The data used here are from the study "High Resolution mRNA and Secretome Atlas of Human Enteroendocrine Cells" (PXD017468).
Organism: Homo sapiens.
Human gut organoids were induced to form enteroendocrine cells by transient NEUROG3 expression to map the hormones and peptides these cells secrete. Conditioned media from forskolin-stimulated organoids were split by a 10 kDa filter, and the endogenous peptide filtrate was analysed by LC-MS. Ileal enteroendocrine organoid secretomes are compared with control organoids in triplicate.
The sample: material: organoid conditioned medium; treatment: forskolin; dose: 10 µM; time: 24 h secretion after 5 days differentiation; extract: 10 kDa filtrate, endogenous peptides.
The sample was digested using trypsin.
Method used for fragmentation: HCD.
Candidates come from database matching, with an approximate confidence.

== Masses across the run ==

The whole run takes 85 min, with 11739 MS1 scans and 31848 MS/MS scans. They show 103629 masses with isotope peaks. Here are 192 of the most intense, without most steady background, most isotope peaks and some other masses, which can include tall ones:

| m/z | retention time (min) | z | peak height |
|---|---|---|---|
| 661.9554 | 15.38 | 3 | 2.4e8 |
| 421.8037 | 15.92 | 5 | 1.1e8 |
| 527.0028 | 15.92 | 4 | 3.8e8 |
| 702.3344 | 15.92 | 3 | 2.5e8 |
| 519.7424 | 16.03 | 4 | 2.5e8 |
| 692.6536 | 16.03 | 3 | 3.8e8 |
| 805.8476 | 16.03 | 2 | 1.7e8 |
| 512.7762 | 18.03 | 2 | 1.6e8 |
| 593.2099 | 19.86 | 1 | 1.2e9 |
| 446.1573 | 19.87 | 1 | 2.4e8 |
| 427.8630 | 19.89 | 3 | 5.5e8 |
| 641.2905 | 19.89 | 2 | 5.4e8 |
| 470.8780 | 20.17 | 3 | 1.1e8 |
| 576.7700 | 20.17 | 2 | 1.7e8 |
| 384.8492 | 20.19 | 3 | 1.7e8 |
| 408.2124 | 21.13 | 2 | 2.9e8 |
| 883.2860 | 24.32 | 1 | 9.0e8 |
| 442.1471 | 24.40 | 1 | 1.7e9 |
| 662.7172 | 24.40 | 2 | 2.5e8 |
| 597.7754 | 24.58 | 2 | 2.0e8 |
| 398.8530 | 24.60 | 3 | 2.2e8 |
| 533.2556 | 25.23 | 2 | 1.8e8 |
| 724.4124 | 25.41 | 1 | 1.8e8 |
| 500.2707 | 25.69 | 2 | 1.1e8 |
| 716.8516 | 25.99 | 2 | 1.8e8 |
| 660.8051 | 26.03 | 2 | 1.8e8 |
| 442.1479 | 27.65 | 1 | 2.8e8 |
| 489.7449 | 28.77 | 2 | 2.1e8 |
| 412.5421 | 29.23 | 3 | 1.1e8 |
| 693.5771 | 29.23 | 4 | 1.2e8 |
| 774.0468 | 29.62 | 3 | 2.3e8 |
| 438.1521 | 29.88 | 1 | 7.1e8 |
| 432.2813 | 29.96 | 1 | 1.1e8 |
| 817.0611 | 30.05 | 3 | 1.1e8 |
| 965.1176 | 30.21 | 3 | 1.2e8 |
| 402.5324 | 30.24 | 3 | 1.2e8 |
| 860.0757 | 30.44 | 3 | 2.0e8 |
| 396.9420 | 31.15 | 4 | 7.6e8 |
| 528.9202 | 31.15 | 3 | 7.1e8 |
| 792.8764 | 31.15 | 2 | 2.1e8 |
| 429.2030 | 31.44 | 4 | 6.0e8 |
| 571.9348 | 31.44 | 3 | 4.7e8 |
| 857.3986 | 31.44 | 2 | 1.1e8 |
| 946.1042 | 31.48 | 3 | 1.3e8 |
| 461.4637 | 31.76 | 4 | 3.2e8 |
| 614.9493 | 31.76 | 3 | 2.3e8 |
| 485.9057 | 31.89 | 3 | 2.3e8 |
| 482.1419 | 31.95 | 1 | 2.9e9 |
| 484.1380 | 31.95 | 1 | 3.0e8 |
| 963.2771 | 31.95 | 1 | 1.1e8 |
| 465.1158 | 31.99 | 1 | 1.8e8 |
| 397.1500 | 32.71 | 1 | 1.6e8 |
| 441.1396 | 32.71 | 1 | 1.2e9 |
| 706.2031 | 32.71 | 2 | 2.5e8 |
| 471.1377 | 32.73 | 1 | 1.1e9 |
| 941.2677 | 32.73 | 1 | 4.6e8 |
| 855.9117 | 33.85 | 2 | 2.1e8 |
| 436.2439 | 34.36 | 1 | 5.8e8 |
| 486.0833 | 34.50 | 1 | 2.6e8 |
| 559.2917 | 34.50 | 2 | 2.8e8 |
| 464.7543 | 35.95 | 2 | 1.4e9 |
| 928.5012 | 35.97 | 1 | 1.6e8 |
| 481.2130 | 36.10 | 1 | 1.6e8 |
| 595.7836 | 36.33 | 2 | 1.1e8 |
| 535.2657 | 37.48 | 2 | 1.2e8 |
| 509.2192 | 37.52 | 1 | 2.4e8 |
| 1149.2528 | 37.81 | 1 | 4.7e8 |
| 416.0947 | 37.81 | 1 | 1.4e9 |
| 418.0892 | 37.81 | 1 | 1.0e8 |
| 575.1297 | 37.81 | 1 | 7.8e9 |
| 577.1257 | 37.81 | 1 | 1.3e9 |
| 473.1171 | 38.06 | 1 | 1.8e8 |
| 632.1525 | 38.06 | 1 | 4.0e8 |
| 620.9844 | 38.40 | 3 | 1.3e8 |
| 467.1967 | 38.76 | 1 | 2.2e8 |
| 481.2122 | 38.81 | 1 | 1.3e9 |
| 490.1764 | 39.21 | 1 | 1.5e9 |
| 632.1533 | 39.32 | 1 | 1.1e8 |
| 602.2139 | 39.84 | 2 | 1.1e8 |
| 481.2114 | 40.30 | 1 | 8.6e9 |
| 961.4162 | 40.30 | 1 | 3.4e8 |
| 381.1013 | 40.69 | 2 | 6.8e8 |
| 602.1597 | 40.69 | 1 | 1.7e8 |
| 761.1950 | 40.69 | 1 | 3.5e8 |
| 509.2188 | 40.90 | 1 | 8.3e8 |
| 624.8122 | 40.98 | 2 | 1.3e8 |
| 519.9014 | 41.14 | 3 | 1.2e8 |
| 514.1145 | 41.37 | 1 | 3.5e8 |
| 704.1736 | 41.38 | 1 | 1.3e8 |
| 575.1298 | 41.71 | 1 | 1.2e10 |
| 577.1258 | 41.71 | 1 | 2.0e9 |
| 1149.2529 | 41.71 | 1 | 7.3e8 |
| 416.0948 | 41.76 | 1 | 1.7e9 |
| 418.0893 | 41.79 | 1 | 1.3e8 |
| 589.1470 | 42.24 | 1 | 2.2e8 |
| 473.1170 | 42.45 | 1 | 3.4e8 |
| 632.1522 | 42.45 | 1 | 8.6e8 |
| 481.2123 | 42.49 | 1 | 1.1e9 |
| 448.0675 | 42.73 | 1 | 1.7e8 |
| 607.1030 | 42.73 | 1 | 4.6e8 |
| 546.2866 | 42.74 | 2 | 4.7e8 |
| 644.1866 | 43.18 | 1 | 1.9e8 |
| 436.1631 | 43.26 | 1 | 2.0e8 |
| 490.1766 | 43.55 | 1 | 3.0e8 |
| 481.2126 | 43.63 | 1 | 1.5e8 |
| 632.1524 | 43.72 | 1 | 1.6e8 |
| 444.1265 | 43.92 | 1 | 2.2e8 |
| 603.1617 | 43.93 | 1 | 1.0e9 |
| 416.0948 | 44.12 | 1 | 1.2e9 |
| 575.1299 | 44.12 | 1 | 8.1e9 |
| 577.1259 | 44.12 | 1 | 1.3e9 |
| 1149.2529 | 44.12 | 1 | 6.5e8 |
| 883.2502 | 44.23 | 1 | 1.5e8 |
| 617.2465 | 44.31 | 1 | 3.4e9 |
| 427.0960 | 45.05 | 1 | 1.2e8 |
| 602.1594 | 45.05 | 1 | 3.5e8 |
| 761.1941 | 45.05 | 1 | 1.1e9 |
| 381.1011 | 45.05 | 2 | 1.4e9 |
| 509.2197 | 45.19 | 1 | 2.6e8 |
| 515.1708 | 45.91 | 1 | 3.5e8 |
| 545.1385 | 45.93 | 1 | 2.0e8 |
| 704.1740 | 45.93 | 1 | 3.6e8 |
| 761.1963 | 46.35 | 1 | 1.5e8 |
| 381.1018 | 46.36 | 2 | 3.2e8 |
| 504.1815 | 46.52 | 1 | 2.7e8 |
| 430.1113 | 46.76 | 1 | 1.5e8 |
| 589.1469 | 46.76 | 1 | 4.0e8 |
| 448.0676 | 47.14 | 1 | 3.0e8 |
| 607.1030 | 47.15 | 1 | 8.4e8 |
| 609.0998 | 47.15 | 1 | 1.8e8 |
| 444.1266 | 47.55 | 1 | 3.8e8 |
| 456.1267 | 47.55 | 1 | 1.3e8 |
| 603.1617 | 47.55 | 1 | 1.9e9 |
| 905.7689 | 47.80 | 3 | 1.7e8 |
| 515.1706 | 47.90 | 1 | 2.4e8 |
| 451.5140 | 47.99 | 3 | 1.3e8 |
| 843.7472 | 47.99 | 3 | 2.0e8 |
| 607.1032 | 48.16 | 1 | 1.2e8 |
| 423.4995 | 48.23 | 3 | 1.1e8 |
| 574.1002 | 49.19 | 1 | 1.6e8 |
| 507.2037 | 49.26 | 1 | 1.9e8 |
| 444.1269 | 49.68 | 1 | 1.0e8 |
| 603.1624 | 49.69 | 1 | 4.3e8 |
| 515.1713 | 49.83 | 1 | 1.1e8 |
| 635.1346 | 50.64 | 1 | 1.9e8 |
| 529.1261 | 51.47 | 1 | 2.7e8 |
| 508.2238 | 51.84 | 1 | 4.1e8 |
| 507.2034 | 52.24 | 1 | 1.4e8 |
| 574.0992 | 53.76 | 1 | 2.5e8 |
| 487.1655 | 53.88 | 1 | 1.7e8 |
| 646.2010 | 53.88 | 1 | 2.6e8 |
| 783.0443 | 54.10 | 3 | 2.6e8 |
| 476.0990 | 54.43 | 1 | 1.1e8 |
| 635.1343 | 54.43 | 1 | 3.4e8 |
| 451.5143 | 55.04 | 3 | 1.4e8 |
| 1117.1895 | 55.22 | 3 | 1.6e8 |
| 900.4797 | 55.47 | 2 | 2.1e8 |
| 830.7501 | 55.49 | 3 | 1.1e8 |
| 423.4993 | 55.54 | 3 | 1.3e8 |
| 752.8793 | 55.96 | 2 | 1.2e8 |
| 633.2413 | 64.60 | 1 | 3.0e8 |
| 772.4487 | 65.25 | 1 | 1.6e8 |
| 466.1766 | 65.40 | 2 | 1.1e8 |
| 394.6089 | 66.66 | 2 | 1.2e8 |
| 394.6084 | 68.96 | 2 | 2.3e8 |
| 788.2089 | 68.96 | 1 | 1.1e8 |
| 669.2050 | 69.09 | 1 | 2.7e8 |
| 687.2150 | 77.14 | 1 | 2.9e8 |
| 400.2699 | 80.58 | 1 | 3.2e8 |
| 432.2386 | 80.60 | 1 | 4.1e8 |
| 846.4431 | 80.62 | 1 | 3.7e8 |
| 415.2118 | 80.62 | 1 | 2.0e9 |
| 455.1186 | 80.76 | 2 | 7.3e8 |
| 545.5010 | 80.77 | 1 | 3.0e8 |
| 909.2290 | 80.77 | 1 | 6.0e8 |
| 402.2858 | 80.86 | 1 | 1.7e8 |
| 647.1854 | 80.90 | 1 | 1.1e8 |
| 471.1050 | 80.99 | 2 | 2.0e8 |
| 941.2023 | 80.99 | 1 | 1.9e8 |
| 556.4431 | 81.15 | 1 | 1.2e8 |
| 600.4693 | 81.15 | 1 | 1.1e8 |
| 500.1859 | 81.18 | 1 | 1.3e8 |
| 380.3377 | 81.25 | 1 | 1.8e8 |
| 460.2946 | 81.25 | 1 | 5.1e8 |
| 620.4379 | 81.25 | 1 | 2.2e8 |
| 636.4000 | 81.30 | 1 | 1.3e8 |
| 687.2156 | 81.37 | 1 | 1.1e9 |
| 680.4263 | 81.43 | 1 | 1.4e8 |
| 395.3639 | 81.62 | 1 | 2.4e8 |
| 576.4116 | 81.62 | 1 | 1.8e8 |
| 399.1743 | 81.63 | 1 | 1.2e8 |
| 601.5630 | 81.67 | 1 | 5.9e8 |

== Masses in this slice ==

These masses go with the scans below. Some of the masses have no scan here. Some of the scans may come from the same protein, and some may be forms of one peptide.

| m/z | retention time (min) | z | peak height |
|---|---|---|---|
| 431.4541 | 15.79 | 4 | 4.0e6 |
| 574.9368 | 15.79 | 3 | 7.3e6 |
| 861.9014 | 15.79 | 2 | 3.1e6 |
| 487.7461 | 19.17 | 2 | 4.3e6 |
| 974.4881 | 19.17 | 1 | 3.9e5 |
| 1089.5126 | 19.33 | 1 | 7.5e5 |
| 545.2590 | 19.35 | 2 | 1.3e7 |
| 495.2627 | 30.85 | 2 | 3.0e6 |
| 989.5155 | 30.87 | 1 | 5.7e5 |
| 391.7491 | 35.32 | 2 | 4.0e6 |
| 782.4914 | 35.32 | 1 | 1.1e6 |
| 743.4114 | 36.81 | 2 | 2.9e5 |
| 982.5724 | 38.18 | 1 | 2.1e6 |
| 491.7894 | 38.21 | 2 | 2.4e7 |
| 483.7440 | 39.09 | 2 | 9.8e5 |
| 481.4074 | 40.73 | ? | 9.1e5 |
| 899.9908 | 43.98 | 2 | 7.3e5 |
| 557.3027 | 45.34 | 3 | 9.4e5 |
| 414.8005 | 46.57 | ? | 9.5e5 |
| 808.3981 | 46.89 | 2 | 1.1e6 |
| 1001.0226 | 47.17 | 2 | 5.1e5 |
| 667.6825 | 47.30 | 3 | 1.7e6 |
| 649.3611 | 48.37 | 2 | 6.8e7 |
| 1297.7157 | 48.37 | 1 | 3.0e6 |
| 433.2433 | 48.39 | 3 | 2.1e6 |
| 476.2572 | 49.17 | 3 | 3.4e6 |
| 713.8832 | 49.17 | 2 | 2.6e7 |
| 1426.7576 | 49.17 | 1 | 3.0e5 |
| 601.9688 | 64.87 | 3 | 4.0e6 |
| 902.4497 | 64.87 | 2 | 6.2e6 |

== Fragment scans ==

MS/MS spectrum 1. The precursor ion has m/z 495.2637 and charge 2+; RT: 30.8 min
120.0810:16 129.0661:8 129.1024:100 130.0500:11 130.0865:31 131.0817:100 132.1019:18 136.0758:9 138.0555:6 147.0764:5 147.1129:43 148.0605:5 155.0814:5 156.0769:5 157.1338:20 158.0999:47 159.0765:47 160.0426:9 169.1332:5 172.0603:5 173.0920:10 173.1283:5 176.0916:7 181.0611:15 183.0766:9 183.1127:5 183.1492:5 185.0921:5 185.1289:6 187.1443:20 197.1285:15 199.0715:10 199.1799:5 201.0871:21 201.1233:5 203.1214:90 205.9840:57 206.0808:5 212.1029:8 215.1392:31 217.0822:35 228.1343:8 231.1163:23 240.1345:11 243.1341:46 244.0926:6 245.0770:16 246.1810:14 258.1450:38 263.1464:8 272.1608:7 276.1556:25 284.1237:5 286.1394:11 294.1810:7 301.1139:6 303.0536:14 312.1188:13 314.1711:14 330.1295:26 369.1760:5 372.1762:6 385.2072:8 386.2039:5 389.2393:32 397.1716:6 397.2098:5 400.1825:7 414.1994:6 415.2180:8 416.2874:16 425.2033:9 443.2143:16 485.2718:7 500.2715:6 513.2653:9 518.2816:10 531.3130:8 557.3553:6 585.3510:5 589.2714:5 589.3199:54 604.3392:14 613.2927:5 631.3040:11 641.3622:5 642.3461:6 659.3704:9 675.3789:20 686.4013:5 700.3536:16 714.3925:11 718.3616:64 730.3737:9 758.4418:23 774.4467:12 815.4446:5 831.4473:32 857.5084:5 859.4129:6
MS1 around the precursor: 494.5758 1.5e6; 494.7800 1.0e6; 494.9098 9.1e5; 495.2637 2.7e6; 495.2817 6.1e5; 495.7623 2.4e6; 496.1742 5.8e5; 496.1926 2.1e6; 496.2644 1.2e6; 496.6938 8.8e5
Peak identities:
- y1-18, 129.1024
- y1-17, 130.0865
- a2, 131.0817
- y1, 147.1129
- b2, 159.0765
- y2-18, 258.1450
- b3, 272.1608
- y2, 276.1556
- internal-EAE-18, 312.1188
- internal-AIE, 314.1711
- internal-EAE, 330.1295
- internal-ELE, 372.1762
- internal-AIEA, 385.2072
- y3, 389.2393
- internal-IEAE, 443.2143
- y4-18, 500.2715
- y4, 518.2816
- y5, 589.3199
- y6-18, 700.3536
- y6, 718.3616
- y7, 831.4473
Best hit: SAIEAELEK (99%)

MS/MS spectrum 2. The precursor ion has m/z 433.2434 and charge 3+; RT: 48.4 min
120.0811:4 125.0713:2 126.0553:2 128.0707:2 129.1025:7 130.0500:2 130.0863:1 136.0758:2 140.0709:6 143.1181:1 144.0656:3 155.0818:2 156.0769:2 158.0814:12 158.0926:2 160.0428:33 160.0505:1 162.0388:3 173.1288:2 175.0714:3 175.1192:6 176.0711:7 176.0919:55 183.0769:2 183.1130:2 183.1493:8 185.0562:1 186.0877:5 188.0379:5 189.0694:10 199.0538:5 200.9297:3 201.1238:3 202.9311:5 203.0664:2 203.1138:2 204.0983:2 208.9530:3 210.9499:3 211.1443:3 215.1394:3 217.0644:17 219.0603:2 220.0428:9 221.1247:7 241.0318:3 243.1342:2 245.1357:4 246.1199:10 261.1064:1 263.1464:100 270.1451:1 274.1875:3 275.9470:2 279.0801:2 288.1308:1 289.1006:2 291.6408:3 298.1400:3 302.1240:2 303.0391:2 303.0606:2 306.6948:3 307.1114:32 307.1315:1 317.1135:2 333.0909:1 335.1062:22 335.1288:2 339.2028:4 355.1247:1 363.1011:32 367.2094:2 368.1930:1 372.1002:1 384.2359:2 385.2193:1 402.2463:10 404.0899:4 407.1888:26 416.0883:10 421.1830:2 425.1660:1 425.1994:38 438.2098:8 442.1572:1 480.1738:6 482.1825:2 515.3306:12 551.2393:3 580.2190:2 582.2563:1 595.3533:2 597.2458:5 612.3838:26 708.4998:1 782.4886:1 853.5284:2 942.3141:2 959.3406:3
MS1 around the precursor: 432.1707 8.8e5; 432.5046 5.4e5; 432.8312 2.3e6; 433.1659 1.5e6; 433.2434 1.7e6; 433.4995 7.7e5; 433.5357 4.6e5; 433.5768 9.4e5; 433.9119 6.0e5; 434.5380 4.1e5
Peak identities:
- y1-17, 158.0926
- a2, 175.0714
- y1, 175.1192
- b2-18, 185.0562
- b2, 203.0664
- y2, 274.1875
- b3-18, 298.1400
- y5^2, 306.6948
- y3-18, 384.2359
- y3-17, 385.2193
- y3, 402.2463
- y4, 515.3306
- y5-17, 595.3533
- y5, 612.3838
- y7, 782.4886
- y8, 853.5284
Best hit: DSLEAGLPLQVR (90%)

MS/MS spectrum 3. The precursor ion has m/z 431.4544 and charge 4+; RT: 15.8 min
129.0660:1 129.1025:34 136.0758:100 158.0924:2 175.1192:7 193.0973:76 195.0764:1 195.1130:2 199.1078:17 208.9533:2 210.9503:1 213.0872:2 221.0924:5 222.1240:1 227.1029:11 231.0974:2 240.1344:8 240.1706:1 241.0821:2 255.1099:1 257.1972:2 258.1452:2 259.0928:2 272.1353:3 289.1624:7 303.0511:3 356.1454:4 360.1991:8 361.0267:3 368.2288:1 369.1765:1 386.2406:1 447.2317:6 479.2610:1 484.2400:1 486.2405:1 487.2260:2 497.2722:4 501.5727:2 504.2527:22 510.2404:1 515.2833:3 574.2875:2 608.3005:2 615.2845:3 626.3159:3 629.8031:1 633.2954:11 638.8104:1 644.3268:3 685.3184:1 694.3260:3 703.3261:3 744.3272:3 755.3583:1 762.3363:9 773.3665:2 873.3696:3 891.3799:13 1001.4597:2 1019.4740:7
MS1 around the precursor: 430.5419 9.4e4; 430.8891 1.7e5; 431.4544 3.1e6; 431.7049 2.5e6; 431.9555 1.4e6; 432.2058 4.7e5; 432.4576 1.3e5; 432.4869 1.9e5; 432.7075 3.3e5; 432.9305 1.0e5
Peak identities:
- imm(Y), 136.0758
- y1-17, 158.0924
- y1, 175.1192
- a2, 193.0973
- internal-PE-28, 199.1078
- b2, 221.0924
- internal-PE, 227.1029
- internal-EE-28, 231.0974
- internal-EK-18, 240.1344
- internal-EE-18, 241.0821
- internal-KK, 257.1972
- internal-EK, 258.1452
- internal-EE, 259.0928
- y2-17, 272.1353
- y2, 289.1624
- internal-PEE, 356.1454
- y3, 360.1991
- internal-EKK-18, 368.2288
- internal-EKK, 386.2406
- y4, 447.2317
- internal-PEEK, 484.2400
- y5-18, 486.2405
- y5-17, 487.2260
- y13^3, 501.5727
- y5, 504.2527
- y9^2, 510.2404
- internal-EEKK, 515.2833
- y10^2, 574.2875
- y6-18, 615.2845
- y11-18^2, 629.8031
- y6, 633.2954
- y11^2, 638.8104
- y12-18^2, 694.3260
- y12^2, 703.3261
- y7-18, 744.3272
- y7, 762.3363
- y8-18, 873.3696
- y8, 891.3799
- y9-18, 1001.4597
- y9, 1019.4740
Best hit: GYPEEKKEEEGSANR (99%)

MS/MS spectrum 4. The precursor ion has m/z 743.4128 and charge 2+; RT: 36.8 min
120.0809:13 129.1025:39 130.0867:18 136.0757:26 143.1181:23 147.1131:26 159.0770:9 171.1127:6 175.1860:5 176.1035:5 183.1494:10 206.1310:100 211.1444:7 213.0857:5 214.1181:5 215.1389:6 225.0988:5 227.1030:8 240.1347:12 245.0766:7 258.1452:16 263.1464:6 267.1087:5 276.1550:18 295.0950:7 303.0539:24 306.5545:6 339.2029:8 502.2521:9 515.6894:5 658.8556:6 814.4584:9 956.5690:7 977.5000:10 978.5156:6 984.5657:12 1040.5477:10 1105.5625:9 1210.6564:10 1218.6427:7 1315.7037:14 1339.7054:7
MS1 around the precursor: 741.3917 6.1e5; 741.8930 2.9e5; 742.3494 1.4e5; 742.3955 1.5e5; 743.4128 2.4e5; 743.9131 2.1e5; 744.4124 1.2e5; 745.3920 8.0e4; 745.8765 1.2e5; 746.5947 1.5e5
Peak identities:
- y1-18, 129.1025
- y1-17, 130.0867
- imm(Y), 136.0757
- a2, 143.1181
- y1, 147.1131
- b2, 171.1127
- y2-18, 258.1452
- y2, 276.1550
- internal-PLQ, 339.2029
- y4, 502.2521
- a9, 956.5690
- y8, 977.5000
- b9, 984.5657
- y9, 1105.5625
- b11, 1210.6564
- y10, 1218.6427
- y11, 1315.7037
- b12, 1339.7054
Best hit: GLPLQVRGYPEEK (99%)

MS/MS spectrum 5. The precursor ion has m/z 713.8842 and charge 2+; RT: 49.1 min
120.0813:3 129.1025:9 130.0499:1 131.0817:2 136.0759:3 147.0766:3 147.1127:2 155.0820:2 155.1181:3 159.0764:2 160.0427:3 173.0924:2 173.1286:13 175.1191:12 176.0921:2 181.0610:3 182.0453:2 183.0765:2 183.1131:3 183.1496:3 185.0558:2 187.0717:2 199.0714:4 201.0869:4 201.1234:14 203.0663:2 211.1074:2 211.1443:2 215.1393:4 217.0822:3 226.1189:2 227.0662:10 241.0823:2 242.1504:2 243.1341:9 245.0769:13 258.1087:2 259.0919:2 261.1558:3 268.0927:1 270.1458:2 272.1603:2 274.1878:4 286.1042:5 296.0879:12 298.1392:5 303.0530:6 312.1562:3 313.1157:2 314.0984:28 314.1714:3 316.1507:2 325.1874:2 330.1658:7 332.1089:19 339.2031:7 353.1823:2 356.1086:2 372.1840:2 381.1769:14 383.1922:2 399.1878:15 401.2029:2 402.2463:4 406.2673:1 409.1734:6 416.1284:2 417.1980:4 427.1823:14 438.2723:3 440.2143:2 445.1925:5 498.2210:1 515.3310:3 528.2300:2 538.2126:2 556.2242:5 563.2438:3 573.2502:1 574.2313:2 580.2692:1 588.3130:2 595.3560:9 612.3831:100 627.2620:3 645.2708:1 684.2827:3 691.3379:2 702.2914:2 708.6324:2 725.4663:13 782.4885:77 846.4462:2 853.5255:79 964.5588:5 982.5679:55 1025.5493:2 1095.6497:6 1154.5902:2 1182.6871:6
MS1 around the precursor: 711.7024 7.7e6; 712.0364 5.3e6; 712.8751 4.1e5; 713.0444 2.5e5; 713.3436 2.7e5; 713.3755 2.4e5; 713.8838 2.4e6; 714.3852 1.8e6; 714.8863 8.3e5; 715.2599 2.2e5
Compared with scan 2, the neutral mass is about 129.05 Da heavier. Shared peaks include that scan's y1, y2, y3, y4, y5, y7 and y8. Moved by the same mass: that scan's b2 to 332.1089 (b3 here).
Peak identities:
- internal-EA-28, 173.0924
- internal-SL-28, 173.1286
- y1, 175.1191
- internal-EA-18, 183.0765
- internal-SL-18, 183.1131
- internal-LP-28, 183.1496
- internal-DS-18, 185.0558
- internal-EA, 201.0869
- internal-SL, 201.1234
- internal-DS, 203.0663
- internal-LP, 211.1443
- internal-LE-28, 215.1393
- a2, 217.0822
- b2-18, 227.0662
- internal-LQ, 242.1504
- internal-LE, 243.1341
- b2, 245.0769
- internal-EAG, 258.1087
- y2, 274.1878
- internal-DSL-18, 298.1392
- internal-SLE-18, 312.1562
- b3-18, 314.0984
- internal-LEA, 314.1714
- internal-DSL, 316.1507
- internal-SLE, 330.1658
- b3, 332.1089
- internal-PLQ, 339.2031
- internal-SLEA, 401.2029
- y3, 402.2463
- a4, 417.1980
- b4-18, 427.1823
- internal-PLQV, 438.2723
- b4, 445.1925
- y4, 515.3310
- b5-18, 556.2242
- b5, 574.2313
- y5-17, 595.3560
- y5, 612.3831
- b6-18, 627.2620
- b6, 645.2708
- b7-18, 684.2827
- b7, 702.2914
- y6, 725.4663
- y7, 782.4885
- y8, 853.5255
- y9-18, 964.5588
- y9, 982.5679
- y10, 1095.6497
- y11, 1182.6871
Best hit: EDSLEAGLPLQVR (99%)

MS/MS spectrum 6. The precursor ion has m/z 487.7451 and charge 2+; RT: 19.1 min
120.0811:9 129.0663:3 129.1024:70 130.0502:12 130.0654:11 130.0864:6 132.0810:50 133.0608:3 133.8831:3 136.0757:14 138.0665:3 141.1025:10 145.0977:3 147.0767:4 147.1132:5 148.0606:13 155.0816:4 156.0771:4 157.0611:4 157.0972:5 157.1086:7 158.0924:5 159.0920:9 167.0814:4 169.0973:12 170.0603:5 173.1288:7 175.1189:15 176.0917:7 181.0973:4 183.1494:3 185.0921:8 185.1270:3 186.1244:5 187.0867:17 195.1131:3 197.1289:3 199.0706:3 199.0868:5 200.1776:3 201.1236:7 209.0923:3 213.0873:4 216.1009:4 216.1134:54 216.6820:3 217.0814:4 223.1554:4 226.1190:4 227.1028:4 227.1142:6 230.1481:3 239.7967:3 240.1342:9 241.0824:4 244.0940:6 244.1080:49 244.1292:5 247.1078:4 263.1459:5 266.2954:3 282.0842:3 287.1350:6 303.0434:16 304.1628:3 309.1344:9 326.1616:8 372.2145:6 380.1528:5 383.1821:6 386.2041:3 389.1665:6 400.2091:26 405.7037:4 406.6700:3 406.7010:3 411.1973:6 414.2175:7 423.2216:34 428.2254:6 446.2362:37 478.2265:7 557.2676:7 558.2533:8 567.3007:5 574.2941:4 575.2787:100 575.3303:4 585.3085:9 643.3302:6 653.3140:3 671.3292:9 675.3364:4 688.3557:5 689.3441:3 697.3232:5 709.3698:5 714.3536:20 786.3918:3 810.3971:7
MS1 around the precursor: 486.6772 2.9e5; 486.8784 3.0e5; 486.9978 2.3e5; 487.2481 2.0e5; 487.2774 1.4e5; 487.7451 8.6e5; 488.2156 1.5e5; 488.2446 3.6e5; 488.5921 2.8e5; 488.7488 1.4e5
Peak identities:
- y1-18, 130.0502
- y1, 148.0606
- imm(W), 159.0920
- a2, 216.1134
- b2, 244.1080
- y2-17, 287.1350
- y2, 304.1628
- a3, 372.2145
- b3-17, 383.1821
- b3, 400.2091
- b7-17^2, 405.7037
- b7^2, 414.2175
- internal-RPSS, 428.2254
- y4, 478.2265
- y5-18, 557.2676
- y5-17, 558.2533
- y5, 575.2787
- a6, 643.3302
- b6-18, 653.3140
- b6, 671.3292
- y6-17, 714.3536
- b7-17, 810.3971
Best hit: GWRPSSRE (95%)

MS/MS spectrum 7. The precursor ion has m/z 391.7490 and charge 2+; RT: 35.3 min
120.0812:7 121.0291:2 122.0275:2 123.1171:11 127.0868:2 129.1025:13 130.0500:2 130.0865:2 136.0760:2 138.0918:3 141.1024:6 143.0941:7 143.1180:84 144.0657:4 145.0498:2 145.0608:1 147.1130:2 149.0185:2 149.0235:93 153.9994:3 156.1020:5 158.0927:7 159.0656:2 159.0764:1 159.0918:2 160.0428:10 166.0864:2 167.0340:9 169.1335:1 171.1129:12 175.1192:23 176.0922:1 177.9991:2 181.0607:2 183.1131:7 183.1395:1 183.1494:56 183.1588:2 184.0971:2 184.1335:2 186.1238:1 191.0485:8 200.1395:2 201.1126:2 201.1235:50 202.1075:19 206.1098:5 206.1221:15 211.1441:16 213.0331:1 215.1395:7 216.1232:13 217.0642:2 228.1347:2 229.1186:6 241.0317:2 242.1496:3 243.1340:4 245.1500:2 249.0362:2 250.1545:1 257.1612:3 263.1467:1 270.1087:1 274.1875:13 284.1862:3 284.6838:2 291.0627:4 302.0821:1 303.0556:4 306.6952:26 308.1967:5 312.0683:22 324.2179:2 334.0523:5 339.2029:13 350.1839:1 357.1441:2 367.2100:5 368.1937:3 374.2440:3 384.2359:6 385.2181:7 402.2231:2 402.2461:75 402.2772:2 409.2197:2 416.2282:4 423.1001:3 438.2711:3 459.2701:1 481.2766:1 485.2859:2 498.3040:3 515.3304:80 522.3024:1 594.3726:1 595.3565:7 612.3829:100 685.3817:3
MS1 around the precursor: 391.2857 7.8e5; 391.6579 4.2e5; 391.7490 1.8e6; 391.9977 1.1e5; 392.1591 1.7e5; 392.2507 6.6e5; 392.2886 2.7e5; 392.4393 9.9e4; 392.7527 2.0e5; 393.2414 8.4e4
Against scan 2, this peptide measures about 515.22 Da lighter. The peaks in common include scan 2's y1, y2, y3, y4, y5 and y5^2.
Peak identities:
- a2, 143.1180
- y1-17, 158.0927
- b2, 171.1129
- y1, 175.1192
- internal-LP-28, 183.1494
- internal-QV-28, 200.1395
- internal-LP, 211.1441
- internal-QV, 228.1347
- internal-LQ, 242.1496
- b3-18, 250.1545
- y2-17, 257.1612
- y2, 274.1875
- y5^2, 306.6952
- internal-PLQ, 339.2029
- y3-18, 384.2359
- y3-17, 385.2181
- y3, 402.2461
- internal-PLQV, 438.2711
- y4-17, 498.3040
- y4, 515.3304
- y5-17, 595.3565
- y5, 612.3829
Best hit: GLPLQVR (99%)

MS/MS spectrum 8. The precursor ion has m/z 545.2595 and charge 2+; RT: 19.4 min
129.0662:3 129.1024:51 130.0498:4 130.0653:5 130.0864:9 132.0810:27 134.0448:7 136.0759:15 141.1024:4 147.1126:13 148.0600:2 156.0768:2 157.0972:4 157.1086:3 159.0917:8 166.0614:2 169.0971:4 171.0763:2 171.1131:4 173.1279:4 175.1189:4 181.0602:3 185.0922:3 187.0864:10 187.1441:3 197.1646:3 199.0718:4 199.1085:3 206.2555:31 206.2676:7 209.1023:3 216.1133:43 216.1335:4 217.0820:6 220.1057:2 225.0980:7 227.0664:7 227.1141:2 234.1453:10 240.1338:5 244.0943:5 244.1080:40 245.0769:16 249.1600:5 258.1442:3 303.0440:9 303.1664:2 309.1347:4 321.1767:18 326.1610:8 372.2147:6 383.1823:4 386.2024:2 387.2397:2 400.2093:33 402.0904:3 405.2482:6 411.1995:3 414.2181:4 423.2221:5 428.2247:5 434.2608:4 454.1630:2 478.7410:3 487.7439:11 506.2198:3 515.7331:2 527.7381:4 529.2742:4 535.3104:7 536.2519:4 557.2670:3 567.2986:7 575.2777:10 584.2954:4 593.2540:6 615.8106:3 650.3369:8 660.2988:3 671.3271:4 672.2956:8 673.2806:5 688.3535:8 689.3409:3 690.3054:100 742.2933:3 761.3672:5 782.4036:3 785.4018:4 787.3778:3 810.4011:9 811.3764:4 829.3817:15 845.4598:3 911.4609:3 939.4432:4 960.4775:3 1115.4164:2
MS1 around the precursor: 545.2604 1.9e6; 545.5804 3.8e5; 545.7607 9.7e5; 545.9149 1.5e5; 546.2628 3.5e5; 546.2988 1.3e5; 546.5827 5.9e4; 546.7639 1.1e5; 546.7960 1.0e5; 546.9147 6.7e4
Compared with scan 6, the neutral mass is about 115.03 Da heavier. Shared peaks include scan 6's b2, b3, b6 and b7^2. Moved by the same mass: scan 6's y4 to 593.2540 (y5 here), y5 to 690.3054 (y6 here).
Peak identities:
- y1, 134.0448
- internal-PS-28, 157.0972
- imm(W), 159.0917
- internal-PS, 185.0922
- a2, 216.1133
- b2, 244.1080
- y2-18, 245.0769
- a3, 372.2147
- b3-17, 383.1823
- b3, 400.2093
- b7^2, 414.2181
- internal-RPSS, 428.2247
- b8^2, 478.7410
- y4, 506.2198
- parent-18^2, 536.2519
- internal-PSSRE, 557.2670
- b5, 584.2954
- y5, 593.2540
- b6, 671.3271
- y6-18, 672.2956
- y6-17, 673.2806
- y6, 690.3054
- b7-17, 810.4011
- y7-17, 829.3817
- b8-17, 939.4432
Best hit: GWRPSSRED (99%)

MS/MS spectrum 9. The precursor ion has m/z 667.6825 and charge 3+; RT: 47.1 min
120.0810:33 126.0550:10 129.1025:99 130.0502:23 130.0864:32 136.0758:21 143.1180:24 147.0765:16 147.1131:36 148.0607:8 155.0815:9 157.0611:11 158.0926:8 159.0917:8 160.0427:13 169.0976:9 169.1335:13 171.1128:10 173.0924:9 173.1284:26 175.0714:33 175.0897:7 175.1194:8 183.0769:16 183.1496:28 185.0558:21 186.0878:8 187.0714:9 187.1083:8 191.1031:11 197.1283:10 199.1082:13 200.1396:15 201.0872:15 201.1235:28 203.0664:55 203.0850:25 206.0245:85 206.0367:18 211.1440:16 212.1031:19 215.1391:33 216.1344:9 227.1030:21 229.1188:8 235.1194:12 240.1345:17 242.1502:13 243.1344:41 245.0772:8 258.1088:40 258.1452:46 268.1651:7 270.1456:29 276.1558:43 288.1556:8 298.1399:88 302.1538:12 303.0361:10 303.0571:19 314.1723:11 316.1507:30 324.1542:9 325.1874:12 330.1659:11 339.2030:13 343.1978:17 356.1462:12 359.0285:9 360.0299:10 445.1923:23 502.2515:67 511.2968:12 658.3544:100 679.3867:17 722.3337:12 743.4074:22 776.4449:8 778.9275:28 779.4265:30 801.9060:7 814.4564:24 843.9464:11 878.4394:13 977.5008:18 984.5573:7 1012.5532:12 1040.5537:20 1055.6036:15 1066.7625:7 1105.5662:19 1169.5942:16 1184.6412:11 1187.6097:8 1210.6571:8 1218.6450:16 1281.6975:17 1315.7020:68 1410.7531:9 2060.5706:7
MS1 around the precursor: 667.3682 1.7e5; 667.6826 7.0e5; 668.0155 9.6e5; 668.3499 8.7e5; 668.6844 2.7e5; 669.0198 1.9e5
Compared with scan 4, the neutral mass is about 515.21 Da heavier. Shared peaks include that scan's y1, y2, y4, y8, y9, y10 and y11.
Peak identities:
- y1-18, 129.1025
- y1-17, 130.0864
- imm(Y), 136.0758
- y1, 147.1131
- a2, 175.0714
- b2-18, 185.0558
- b2, 203.0664
- internal-AGL, 242.1502
- internal-EAG, 258.1088
- y2-18, 258.1452
- internal-GLP, 268.1651
- y2, 276.1558
- a3, 288.1556
- b3-18, 298.1399
- internal-LEA, 314.1723
- b3, 316.1507
- y5-18^2, 324.1542
- internal-SLE, 330.1659
- internal-PLQ, 339.2030
- internal-PEE, 356.1462
- b4, 445.1923
- y4, 502.2515
- y11^2, 658.3544
- y6, 722.3337
- y13^2, 743.4074
- y14^2, 778.9275
- y14^2 13C, 779.4265
- y7, 878.4394
- y8, 977.5008
- y9, 1105.5662
- y10, 1218.6450
- y11, 1315.7020
Best hit: DSLEAGLPLQVRGYPEEK (99%)

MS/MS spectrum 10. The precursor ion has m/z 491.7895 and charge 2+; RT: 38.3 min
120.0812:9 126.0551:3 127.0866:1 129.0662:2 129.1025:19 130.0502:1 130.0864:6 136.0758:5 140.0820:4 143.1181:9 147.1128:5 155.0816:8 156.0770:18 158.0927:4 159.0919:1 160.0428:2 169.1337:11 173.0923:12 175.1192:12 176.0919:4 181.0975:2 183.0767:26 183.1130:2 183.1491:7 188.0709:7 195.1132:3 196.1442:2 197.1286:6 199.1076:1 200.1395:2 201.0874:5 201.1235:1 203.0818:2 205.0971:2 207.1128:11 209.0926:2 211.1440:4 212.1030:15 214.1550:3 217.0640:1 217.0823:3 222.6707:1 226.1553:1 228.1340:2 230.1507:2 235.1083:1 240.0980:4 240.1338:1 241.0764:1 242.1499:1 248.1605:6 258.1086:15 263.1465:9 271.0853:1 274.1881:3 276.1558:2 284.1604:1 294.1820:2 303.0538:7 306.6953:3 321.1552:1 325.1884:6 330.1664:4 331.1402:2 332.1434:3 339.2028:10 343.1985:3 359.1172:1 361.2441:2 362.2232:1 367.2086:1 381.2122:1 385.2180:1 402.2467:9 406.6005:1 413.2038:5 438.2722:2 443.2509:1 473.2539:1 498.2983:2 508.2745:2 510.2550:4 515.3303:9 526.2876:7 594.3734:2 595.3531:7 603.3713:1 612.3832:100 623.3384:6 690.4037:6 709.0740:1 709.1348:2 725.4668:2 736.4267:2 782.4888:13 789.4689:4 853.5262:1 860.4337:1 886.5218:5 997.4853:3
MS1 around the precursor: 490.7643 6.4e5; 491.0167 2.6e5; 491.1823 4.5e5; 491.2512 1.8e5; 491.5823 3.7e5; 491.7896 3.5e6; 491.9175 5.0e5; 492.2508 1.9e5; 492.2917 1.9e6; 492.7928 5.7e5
Relative to scan 7, this peptide measures about 200.08 Da heavier. Recurring here: scan 7's y1, y2, y3, y4, y5 and y5^2.
Peak identities:
- internal-AG, 129.0662
- y1-17, 158.0927
- a2, 173.0923
- y1, 175.1192
- b2-18, 183.0767
- internal-LP-28, 183.1491
- internal-QV-28, 200.1395
- b2, 201.0874
- internal-LP, 211.1440
- internal-LQ-28, 214.1550
- internal-QV, 228.1340
- b3-18, 240.0980
- internal-LQ, 242.1499
- b3, 258.1086
- y2, 274.1881
- y5^2, 306.6953
- internal-PLQ, 339.2028
- y3-17, 385.2180
- y3, 402.2467
- internal-PLQV, 438.2722
- y4, 515.3303
- y5-17, 595.3531
- y5, 612.3832
- y6, 725.4668
- y7, 782.4888
- y8, 853.5262
Best hit: EAGLPLQVR (99%)

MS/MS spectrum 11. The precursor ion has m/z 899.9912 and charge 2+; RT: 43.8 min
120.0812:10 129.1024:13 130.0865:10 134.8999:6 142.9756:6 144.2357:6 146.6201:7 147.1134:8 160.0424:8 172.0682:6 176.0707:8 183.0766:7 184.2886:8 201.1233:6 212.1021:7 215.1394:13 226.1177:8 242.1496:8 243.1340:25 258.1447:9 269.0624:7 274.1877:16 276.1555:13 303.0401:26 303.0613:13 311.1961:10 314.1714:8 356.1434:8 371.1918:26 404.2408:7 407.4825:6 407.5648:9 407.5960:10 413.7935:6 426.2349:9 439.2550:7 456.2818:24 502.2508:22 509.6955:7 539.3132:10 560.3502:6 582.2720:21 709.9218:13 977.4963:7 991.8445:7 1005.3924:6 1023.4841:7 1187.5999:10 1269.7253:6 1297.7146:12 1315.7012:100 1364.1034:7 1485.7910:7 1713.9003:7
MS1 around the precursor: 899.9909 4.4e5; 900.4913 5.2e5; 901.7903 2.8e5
Compared with scan 9, the neutral mass is about 202.06 Da lighter. The peaks in common include that scan's y1, y2, y4, y8 and y11. Moved by the same mass: that scan's b4 to 243.1340 (b2 here).
Peak identities:
- y1-18, 129.1024
- y1-17, 130.0865
- y1, 147.1134
- a2, 215.1394
- internal-LQ, 242.1496
- b2, 243.1340
- y2-18, 258.1447
- y2, 276.1555
- b3, 314.1714
- internal-PEE, 356.1434
- b4, 371.1918
- y4, 502.2508
- y8, 977.4963
- a12, 1269.7253
- b12, 1297.7146
- y11, 1315.7012
Best hit: LEAGLPLQVRGYPEEK (99%)

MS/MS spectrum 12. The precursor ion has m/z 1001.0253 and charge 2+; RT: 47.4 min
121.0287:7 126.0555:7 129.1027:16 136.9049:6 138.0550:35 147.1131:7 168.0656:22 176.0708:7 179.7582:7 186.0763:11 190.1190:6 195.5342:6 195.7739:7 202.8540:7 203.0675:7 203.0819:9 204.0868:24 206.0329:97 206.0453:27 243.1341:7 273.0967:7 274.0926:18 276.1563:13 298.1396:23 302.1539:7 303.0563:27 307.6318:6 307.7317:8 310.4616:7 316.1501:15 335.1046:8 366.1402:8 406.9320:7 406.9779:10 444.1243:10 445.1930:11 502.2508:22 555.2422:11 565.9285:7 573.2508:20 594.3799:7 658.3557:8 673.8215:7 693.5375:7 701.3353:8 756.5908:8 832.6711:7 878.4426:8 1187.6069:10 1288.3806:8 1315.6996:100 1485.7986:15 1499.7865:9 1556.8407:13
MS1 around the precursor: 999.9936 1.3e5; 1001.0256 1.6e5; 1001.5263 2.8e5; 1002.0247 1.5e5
The same neutral mass as scan 9, at another charge and at about the same time. Recurring here: that scan's b3, b4, y1, y2, y4, y7, y11 and y11^2.
Peak identities:
- y1-18, 129.1027
- y1, 147.1131
- b2, 203.0675
- y2, 276.1563
- b3-18, 298.1396
- b3, 316.1501
- b4, 445.1930
- y4, 502.2508
- b6-18, 555.2422
- b6, 573.2508
- y11^2, 658.3557
- y7, 878.4426
- y11, 1315.6996
- y13, 1485.7986
- b14, 1499.7865
- y14, 1556.8407
Best hit: DSLEAGLPLQVRGYPEEK (99%)

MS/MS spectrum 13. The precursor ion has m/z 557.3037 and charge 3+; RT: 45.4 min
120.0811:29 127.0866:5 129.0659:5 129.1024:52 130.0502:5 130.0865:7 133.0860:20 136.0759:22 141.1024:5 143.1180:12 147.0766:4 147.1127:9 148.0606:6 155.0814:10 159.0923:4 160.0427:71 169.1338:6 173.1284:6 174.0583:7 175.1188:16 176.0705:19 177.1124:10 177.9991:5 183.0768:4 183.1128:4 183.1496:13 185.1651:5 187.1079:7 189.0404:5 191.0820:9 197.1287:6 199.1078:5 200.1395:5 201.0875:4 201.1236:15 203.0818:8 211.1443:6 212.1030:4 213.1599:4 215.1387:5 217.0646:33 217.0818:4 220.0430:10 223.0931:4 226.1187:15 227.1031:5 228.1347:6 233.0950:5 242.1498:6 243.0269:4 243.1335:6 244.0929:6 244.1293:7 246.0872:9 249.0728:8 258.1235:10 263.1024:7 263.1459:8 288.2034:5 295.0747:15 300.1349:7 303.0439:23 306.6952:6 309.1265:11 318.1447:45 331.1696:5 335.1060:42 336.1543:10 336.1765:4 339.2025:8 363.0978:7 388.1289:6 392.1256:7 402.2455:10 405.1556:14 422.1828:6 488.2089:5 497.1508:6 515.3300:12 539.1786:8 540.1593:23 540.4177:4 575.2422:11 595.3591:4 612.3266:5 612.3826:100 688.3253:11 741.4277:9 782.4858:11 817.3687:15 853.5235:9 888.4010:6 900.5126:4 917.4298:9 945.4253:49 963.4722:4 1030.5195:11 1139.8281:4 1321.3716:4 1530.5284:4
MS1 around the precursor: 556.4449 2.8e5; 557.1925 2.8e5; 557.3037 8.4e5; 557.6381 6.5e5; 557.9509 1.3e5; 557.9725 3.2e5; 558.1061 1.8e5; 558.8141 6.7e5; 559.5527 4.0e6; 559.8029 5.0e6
Against scan 5, the neutral mass is about 243.14 Da heavier. Recurring here: that scan's y1, y3, y4, y5, y7 and y8. Shifted by that mass: that scan's b2 to 488.2089 (b4 here), b3 to 575.2422 (b5 here), b4 to 688.3253 (b6 here), b5 to 817.3687 (b7 here), b6 to 888.4010 (b8 here).
Peak identities:
- y1, 175.1188
- internal-AGL, 242.1498
- y5^2, 306.6952
- b6-17^2, 336.1543
- internal-PLQ, 339.2025
- y3, 402.2455
- b4, 488.2089
- y4, 515.3300
- b5, 575.2422
- y5-17, 595.3591
- y5, 612.3826
- b6, 688.3253
- y7, 782.4858
- b7, 817.3687
- y8, 853.5235
- b8, 888.4010
- a9, 917.4298
- b9, 945.4253
Best hit: SREDSLEAGLPLQVR (99%)

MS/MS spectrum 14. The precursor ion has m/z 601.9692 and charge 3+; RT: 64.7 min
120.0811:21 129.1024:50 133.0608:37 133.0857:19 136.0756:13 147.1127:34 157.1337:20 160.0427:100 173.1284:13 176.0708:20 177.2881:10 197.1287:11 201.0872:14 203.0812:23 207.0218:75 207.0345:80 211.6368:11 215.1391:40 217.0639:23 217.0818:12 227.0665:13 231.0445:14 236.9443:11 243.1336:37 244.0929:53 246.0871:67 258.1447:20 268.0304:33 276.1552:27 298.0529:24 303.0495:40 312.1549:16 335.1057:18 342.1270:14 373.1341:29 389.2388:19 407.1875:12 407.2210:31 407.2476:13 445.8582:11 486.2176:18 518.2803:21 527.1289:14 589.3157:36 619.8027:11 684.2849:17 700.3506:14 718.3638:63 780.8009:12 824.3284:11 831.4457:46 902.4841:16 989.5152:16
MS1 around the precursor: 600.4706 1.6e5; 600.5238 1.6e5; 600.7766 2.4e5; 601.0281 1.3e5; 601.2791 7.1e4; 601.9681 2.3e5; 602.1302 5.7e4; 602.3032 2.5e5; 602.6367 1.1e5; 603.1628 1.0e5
Against scan 1, this peptide measures about 814.37 Da heavier. Recurring here: that scan's y1, y2, y3, y4, y5, y6 and y7.
Peak identities:
- y1-18, 129.1024
- y1, 147.1127
- b2-17, 227.0665
- b2, 244.0929
- y2-18, 258.1447
- y2, 276.1552
- b3, 373.1341
- y3, 389.2388
- y7-18^2, 407.2210
- b4, 486.2176
- y4, 518.2803
- y5, 589.3157
- b6-18, 684.2849
- y6-18, 700.3506
- y6, 718.3638
- y7, 831.4457
- y8, 902.4841
- y9, 989.5152
Best hit: DQELESLSAIEAELEK (99%)

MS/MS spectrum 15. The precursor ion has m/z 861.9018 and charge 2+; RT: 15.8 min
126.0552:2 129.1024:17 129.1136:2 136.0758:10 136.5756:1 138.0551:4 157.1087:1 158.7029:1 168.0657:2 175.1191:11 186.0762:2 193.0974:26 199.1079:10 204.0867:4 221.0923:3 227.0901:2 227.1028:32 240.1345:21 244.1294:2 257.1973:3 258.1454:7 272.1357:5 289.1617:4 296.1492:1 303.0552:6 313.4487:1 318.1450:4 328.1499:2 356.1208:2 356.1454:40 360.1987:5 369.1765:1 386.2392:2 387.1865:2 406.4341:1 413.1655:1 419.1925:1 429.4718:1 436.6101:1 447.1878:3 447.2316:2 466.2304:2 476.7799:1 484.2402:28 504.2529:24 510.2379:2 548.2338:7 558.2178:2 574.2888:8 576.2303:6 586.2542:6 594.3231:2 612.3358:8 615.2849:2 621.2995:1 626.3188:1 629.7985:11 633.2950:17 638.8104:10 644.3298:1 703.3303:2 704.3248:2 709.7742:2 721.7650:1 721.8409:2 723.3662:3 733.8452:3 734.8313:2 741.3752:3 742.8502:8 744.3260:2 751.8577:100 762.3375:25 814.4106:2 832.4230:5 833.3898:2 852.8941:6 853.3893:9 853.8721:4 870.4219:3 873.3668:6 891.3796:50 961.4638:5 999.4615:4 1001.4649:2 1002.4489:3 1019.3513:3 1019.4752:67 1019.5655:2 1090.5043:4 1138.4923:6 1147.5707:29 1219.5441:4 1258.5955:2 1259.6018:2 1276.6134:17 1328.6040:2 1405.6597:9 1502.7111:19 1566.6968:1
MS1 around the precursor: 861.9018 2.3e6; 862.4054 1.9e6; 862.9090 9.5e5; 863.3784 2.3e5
Same neutral mass as scan 3, at another charge and at about the same time. Shared peaks include that scan's y6, y7, y8, y9, y9^2, y10^2, y11^2 and y12^2.
Peak identities:
- imm(R), 129.1136
- imm(Y), 136.0758
- y1-18, 157.1087
- y1, 175.1191
- a2, 193.0974
- internal-PE-28, 199.1079
- b2, 221.0923
- internal-PE, 227.1028
- internal-EK-18, 240.1345
- internal-KK, 257.1973
- internal-EK, 258.1454
- y2-17, 272.1357
- y2, 289.1617
- b3, 318.1450
- internal-PEE, 356.1454
- y3, 360.1987
- internal-EEK-18, 369.1765
- internal-EKK, 386.2392
- internal-EEK, 387.1865
- a4, 419.1925
- b4, 447.1878
- y4, 447.2316
- internal-PEEK, 484.2402
- y5, 504.2529
- y9^2, 510.2379
- a5, 548.2338
- b5-18, 558.2178
- y10^2, 574.2888
- b5, 576.2303
- internal-PEEKK, 612.3358
- y6-18, 615.2849
- y11-18^2, 629.7985
- y6, 633.2950
- y11^2, 638.8104
- y12^2, 703.3303
- b6, 704.3248
- internal-PEEKKE, 741.3752
- y13-18^2, 742.8502
- y7-18, 744.3260
- y13^2, 751.8577
- y7, 762.3375
- b7-18, 814.4106
- b7, 832.4230
- y14^2, 833.3898
- parent-18^2, 852.8941
- parent-17^2, 853.3893
- y8-18, 873.3668
- y8, 891.3796
- b8, 961.4638
- y9-18, 1001.4649
- y9-17, 1002.4489
- y9, 1019.4752
- b9, 1090.5043
- y10, 1147.5707
- b10, 1219.5441
- y11-18, 1258.5955
- y11-18 13C, 1259.6018
- y11, 1276.6134
- y12, 1405.6597
- y13, 1502.7111
Best hit: GYPEEKKEEEGSANR (99%)

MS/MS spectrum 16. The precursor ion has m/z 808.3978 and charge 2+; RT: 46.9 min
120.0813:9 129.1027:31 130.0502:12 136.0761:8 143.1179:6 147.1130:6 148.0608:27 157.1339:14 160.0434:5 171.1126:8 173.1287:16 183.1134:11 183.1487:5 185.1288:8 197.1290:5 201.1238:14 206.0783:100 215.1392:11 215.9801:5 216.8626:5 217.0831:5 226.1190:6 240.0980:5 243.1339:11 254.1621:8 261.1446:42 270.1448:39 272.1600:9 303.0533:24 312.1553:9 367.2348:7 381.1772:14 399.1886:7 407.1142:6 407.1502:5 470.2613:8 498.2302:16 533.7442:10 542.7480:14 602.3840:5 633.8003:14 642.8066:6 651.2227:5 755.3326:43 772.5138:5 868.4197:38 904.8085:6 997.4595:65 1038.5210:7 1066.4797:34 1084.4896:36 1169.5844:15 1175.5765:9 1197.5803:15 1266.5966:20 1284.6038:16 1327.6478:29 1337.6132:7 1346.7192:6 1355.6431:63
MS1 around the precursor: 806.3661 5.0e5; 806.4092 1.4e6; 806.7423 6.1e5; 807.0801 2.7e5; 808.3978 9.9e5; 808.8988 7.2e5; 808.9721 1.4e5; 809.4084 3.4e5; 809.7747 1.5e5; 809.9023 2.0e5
Peak identities:
- y1-18, 130.0502
- y1, 148.0608
- internal-AI-28, 157.1339
- internal-SL-28, 173.1287
- internal-SL-18, 183.1134
- internal-AI, 185.1288
- internal-SL, 201.1238
- internal-ES, 217.0831
- y2-18, 243.1339
- b2, 254.1621
- y2, 261.1446
- internal-LSA, 272.1600
- b4, 498.2302
- b9-18^2, 533.7442
- b9^2, 542.7480
- b11-18^2, 633.8003
- b11^2, 642.8066
- b6, 755.3326
- b7, 868.4197
- b8, 997.4595
- b9-18, 1066.4797
- b9, 1084.4896
- a10, 1169.5844
- b10, 1197.5803
- b11-18, 1266.5966
- b11, 1284.6038
- a12, 1327.6478
- b12, 1355.6431
Best hit: RPEDQELESLSAIE (99%)

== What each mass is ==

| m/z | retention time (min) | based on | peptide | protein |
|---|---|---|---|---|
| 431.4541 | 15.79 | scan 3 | GYPEEKKEEEGSANR | CHGA |
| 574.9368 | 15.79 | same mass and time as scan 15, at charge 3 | GYPEEKKEEEGSANR | CHGA |
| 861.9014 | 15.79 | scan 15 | GYPEEKKEEEGSANR | CHGA |
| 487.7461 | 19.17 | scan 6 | GWRPSSRE | CHGA |
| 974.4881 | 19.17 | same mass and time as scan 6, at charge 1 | GWRPSSRE | CHGA |
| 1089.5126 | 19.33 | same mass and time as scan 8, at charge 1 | GWRPSSRED | CHGA |
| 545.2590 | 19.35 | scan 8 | GWRPSSRED | CHGA |
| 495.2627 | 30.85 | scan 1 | SAIEAELEK | CHGA |
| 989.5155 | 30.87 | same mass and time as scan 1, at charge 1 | SAIEAELEK | CHGA |
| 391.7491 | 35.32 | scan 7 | GLPLQVR | CHGA (or a close relative) |
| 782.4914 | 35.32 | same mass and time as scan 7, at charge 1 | GLPLQVR | CHGA (or a close relative) |
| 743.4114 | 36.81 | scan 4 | GLPLQVRGYPEEK | CHGA |
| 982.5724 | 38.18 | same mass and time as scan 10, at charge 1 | EAGLPLQVR | CHGA |
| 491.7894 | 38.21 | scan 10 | EAGLPLQVR | CHGA |
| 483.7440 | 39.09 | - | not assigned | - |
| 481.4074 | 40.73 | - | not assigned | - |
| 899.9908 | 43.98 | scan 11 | LEAGLPLQVRGYPEEK | CHGA |
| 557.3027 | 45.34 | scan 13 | SREDSLEAGLPLQVR | CHGA |
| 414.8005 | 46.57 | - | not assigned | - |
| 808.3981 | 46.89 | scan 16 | RPEDQELESLSAIE | CHGA |
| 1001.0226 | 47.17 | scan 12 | DSLEAGLPLQVRGYPEEK | CHGA |
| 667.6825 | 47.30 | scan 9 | DSLEAGLPLQVRGYPEEK | CHGA |
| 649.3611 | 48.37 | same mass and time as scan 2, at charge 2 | DSLEAGLPLQVR | CHGA |
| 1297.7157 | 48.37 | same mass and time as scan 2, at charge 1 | DSLEAGLPLQVR | CHGA |
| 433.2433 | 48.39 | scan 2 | DSLEAGLPLQVR | CHGA |
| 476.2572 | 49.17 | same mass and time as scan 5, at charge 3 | EDSLEAGLPLQVR | CHGA |
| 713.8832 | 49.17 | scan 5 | EDSLEAGLPLQVR | CHGA |
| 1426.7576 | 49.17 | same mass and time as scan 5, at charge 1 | EDSLEAGLPLQVR | CHGA |
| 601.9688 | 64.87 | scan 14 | DQELESLSAIEAELEK | CHGA |
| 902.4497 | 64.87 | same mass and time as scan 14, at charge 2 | DQELESLSAIEAELEK | CHGA |

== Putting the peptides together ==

- Scans 1, 2, 3, 4, 5, 6, 7, 8, 9, 10, 11, 12, 13, 14, 15 and 16: 14 peptides of Chromogranin-A (CHGA, P10645). These scans cover residues 393-446 of its 457 residues. 1 of the peptides could also come from a close relative.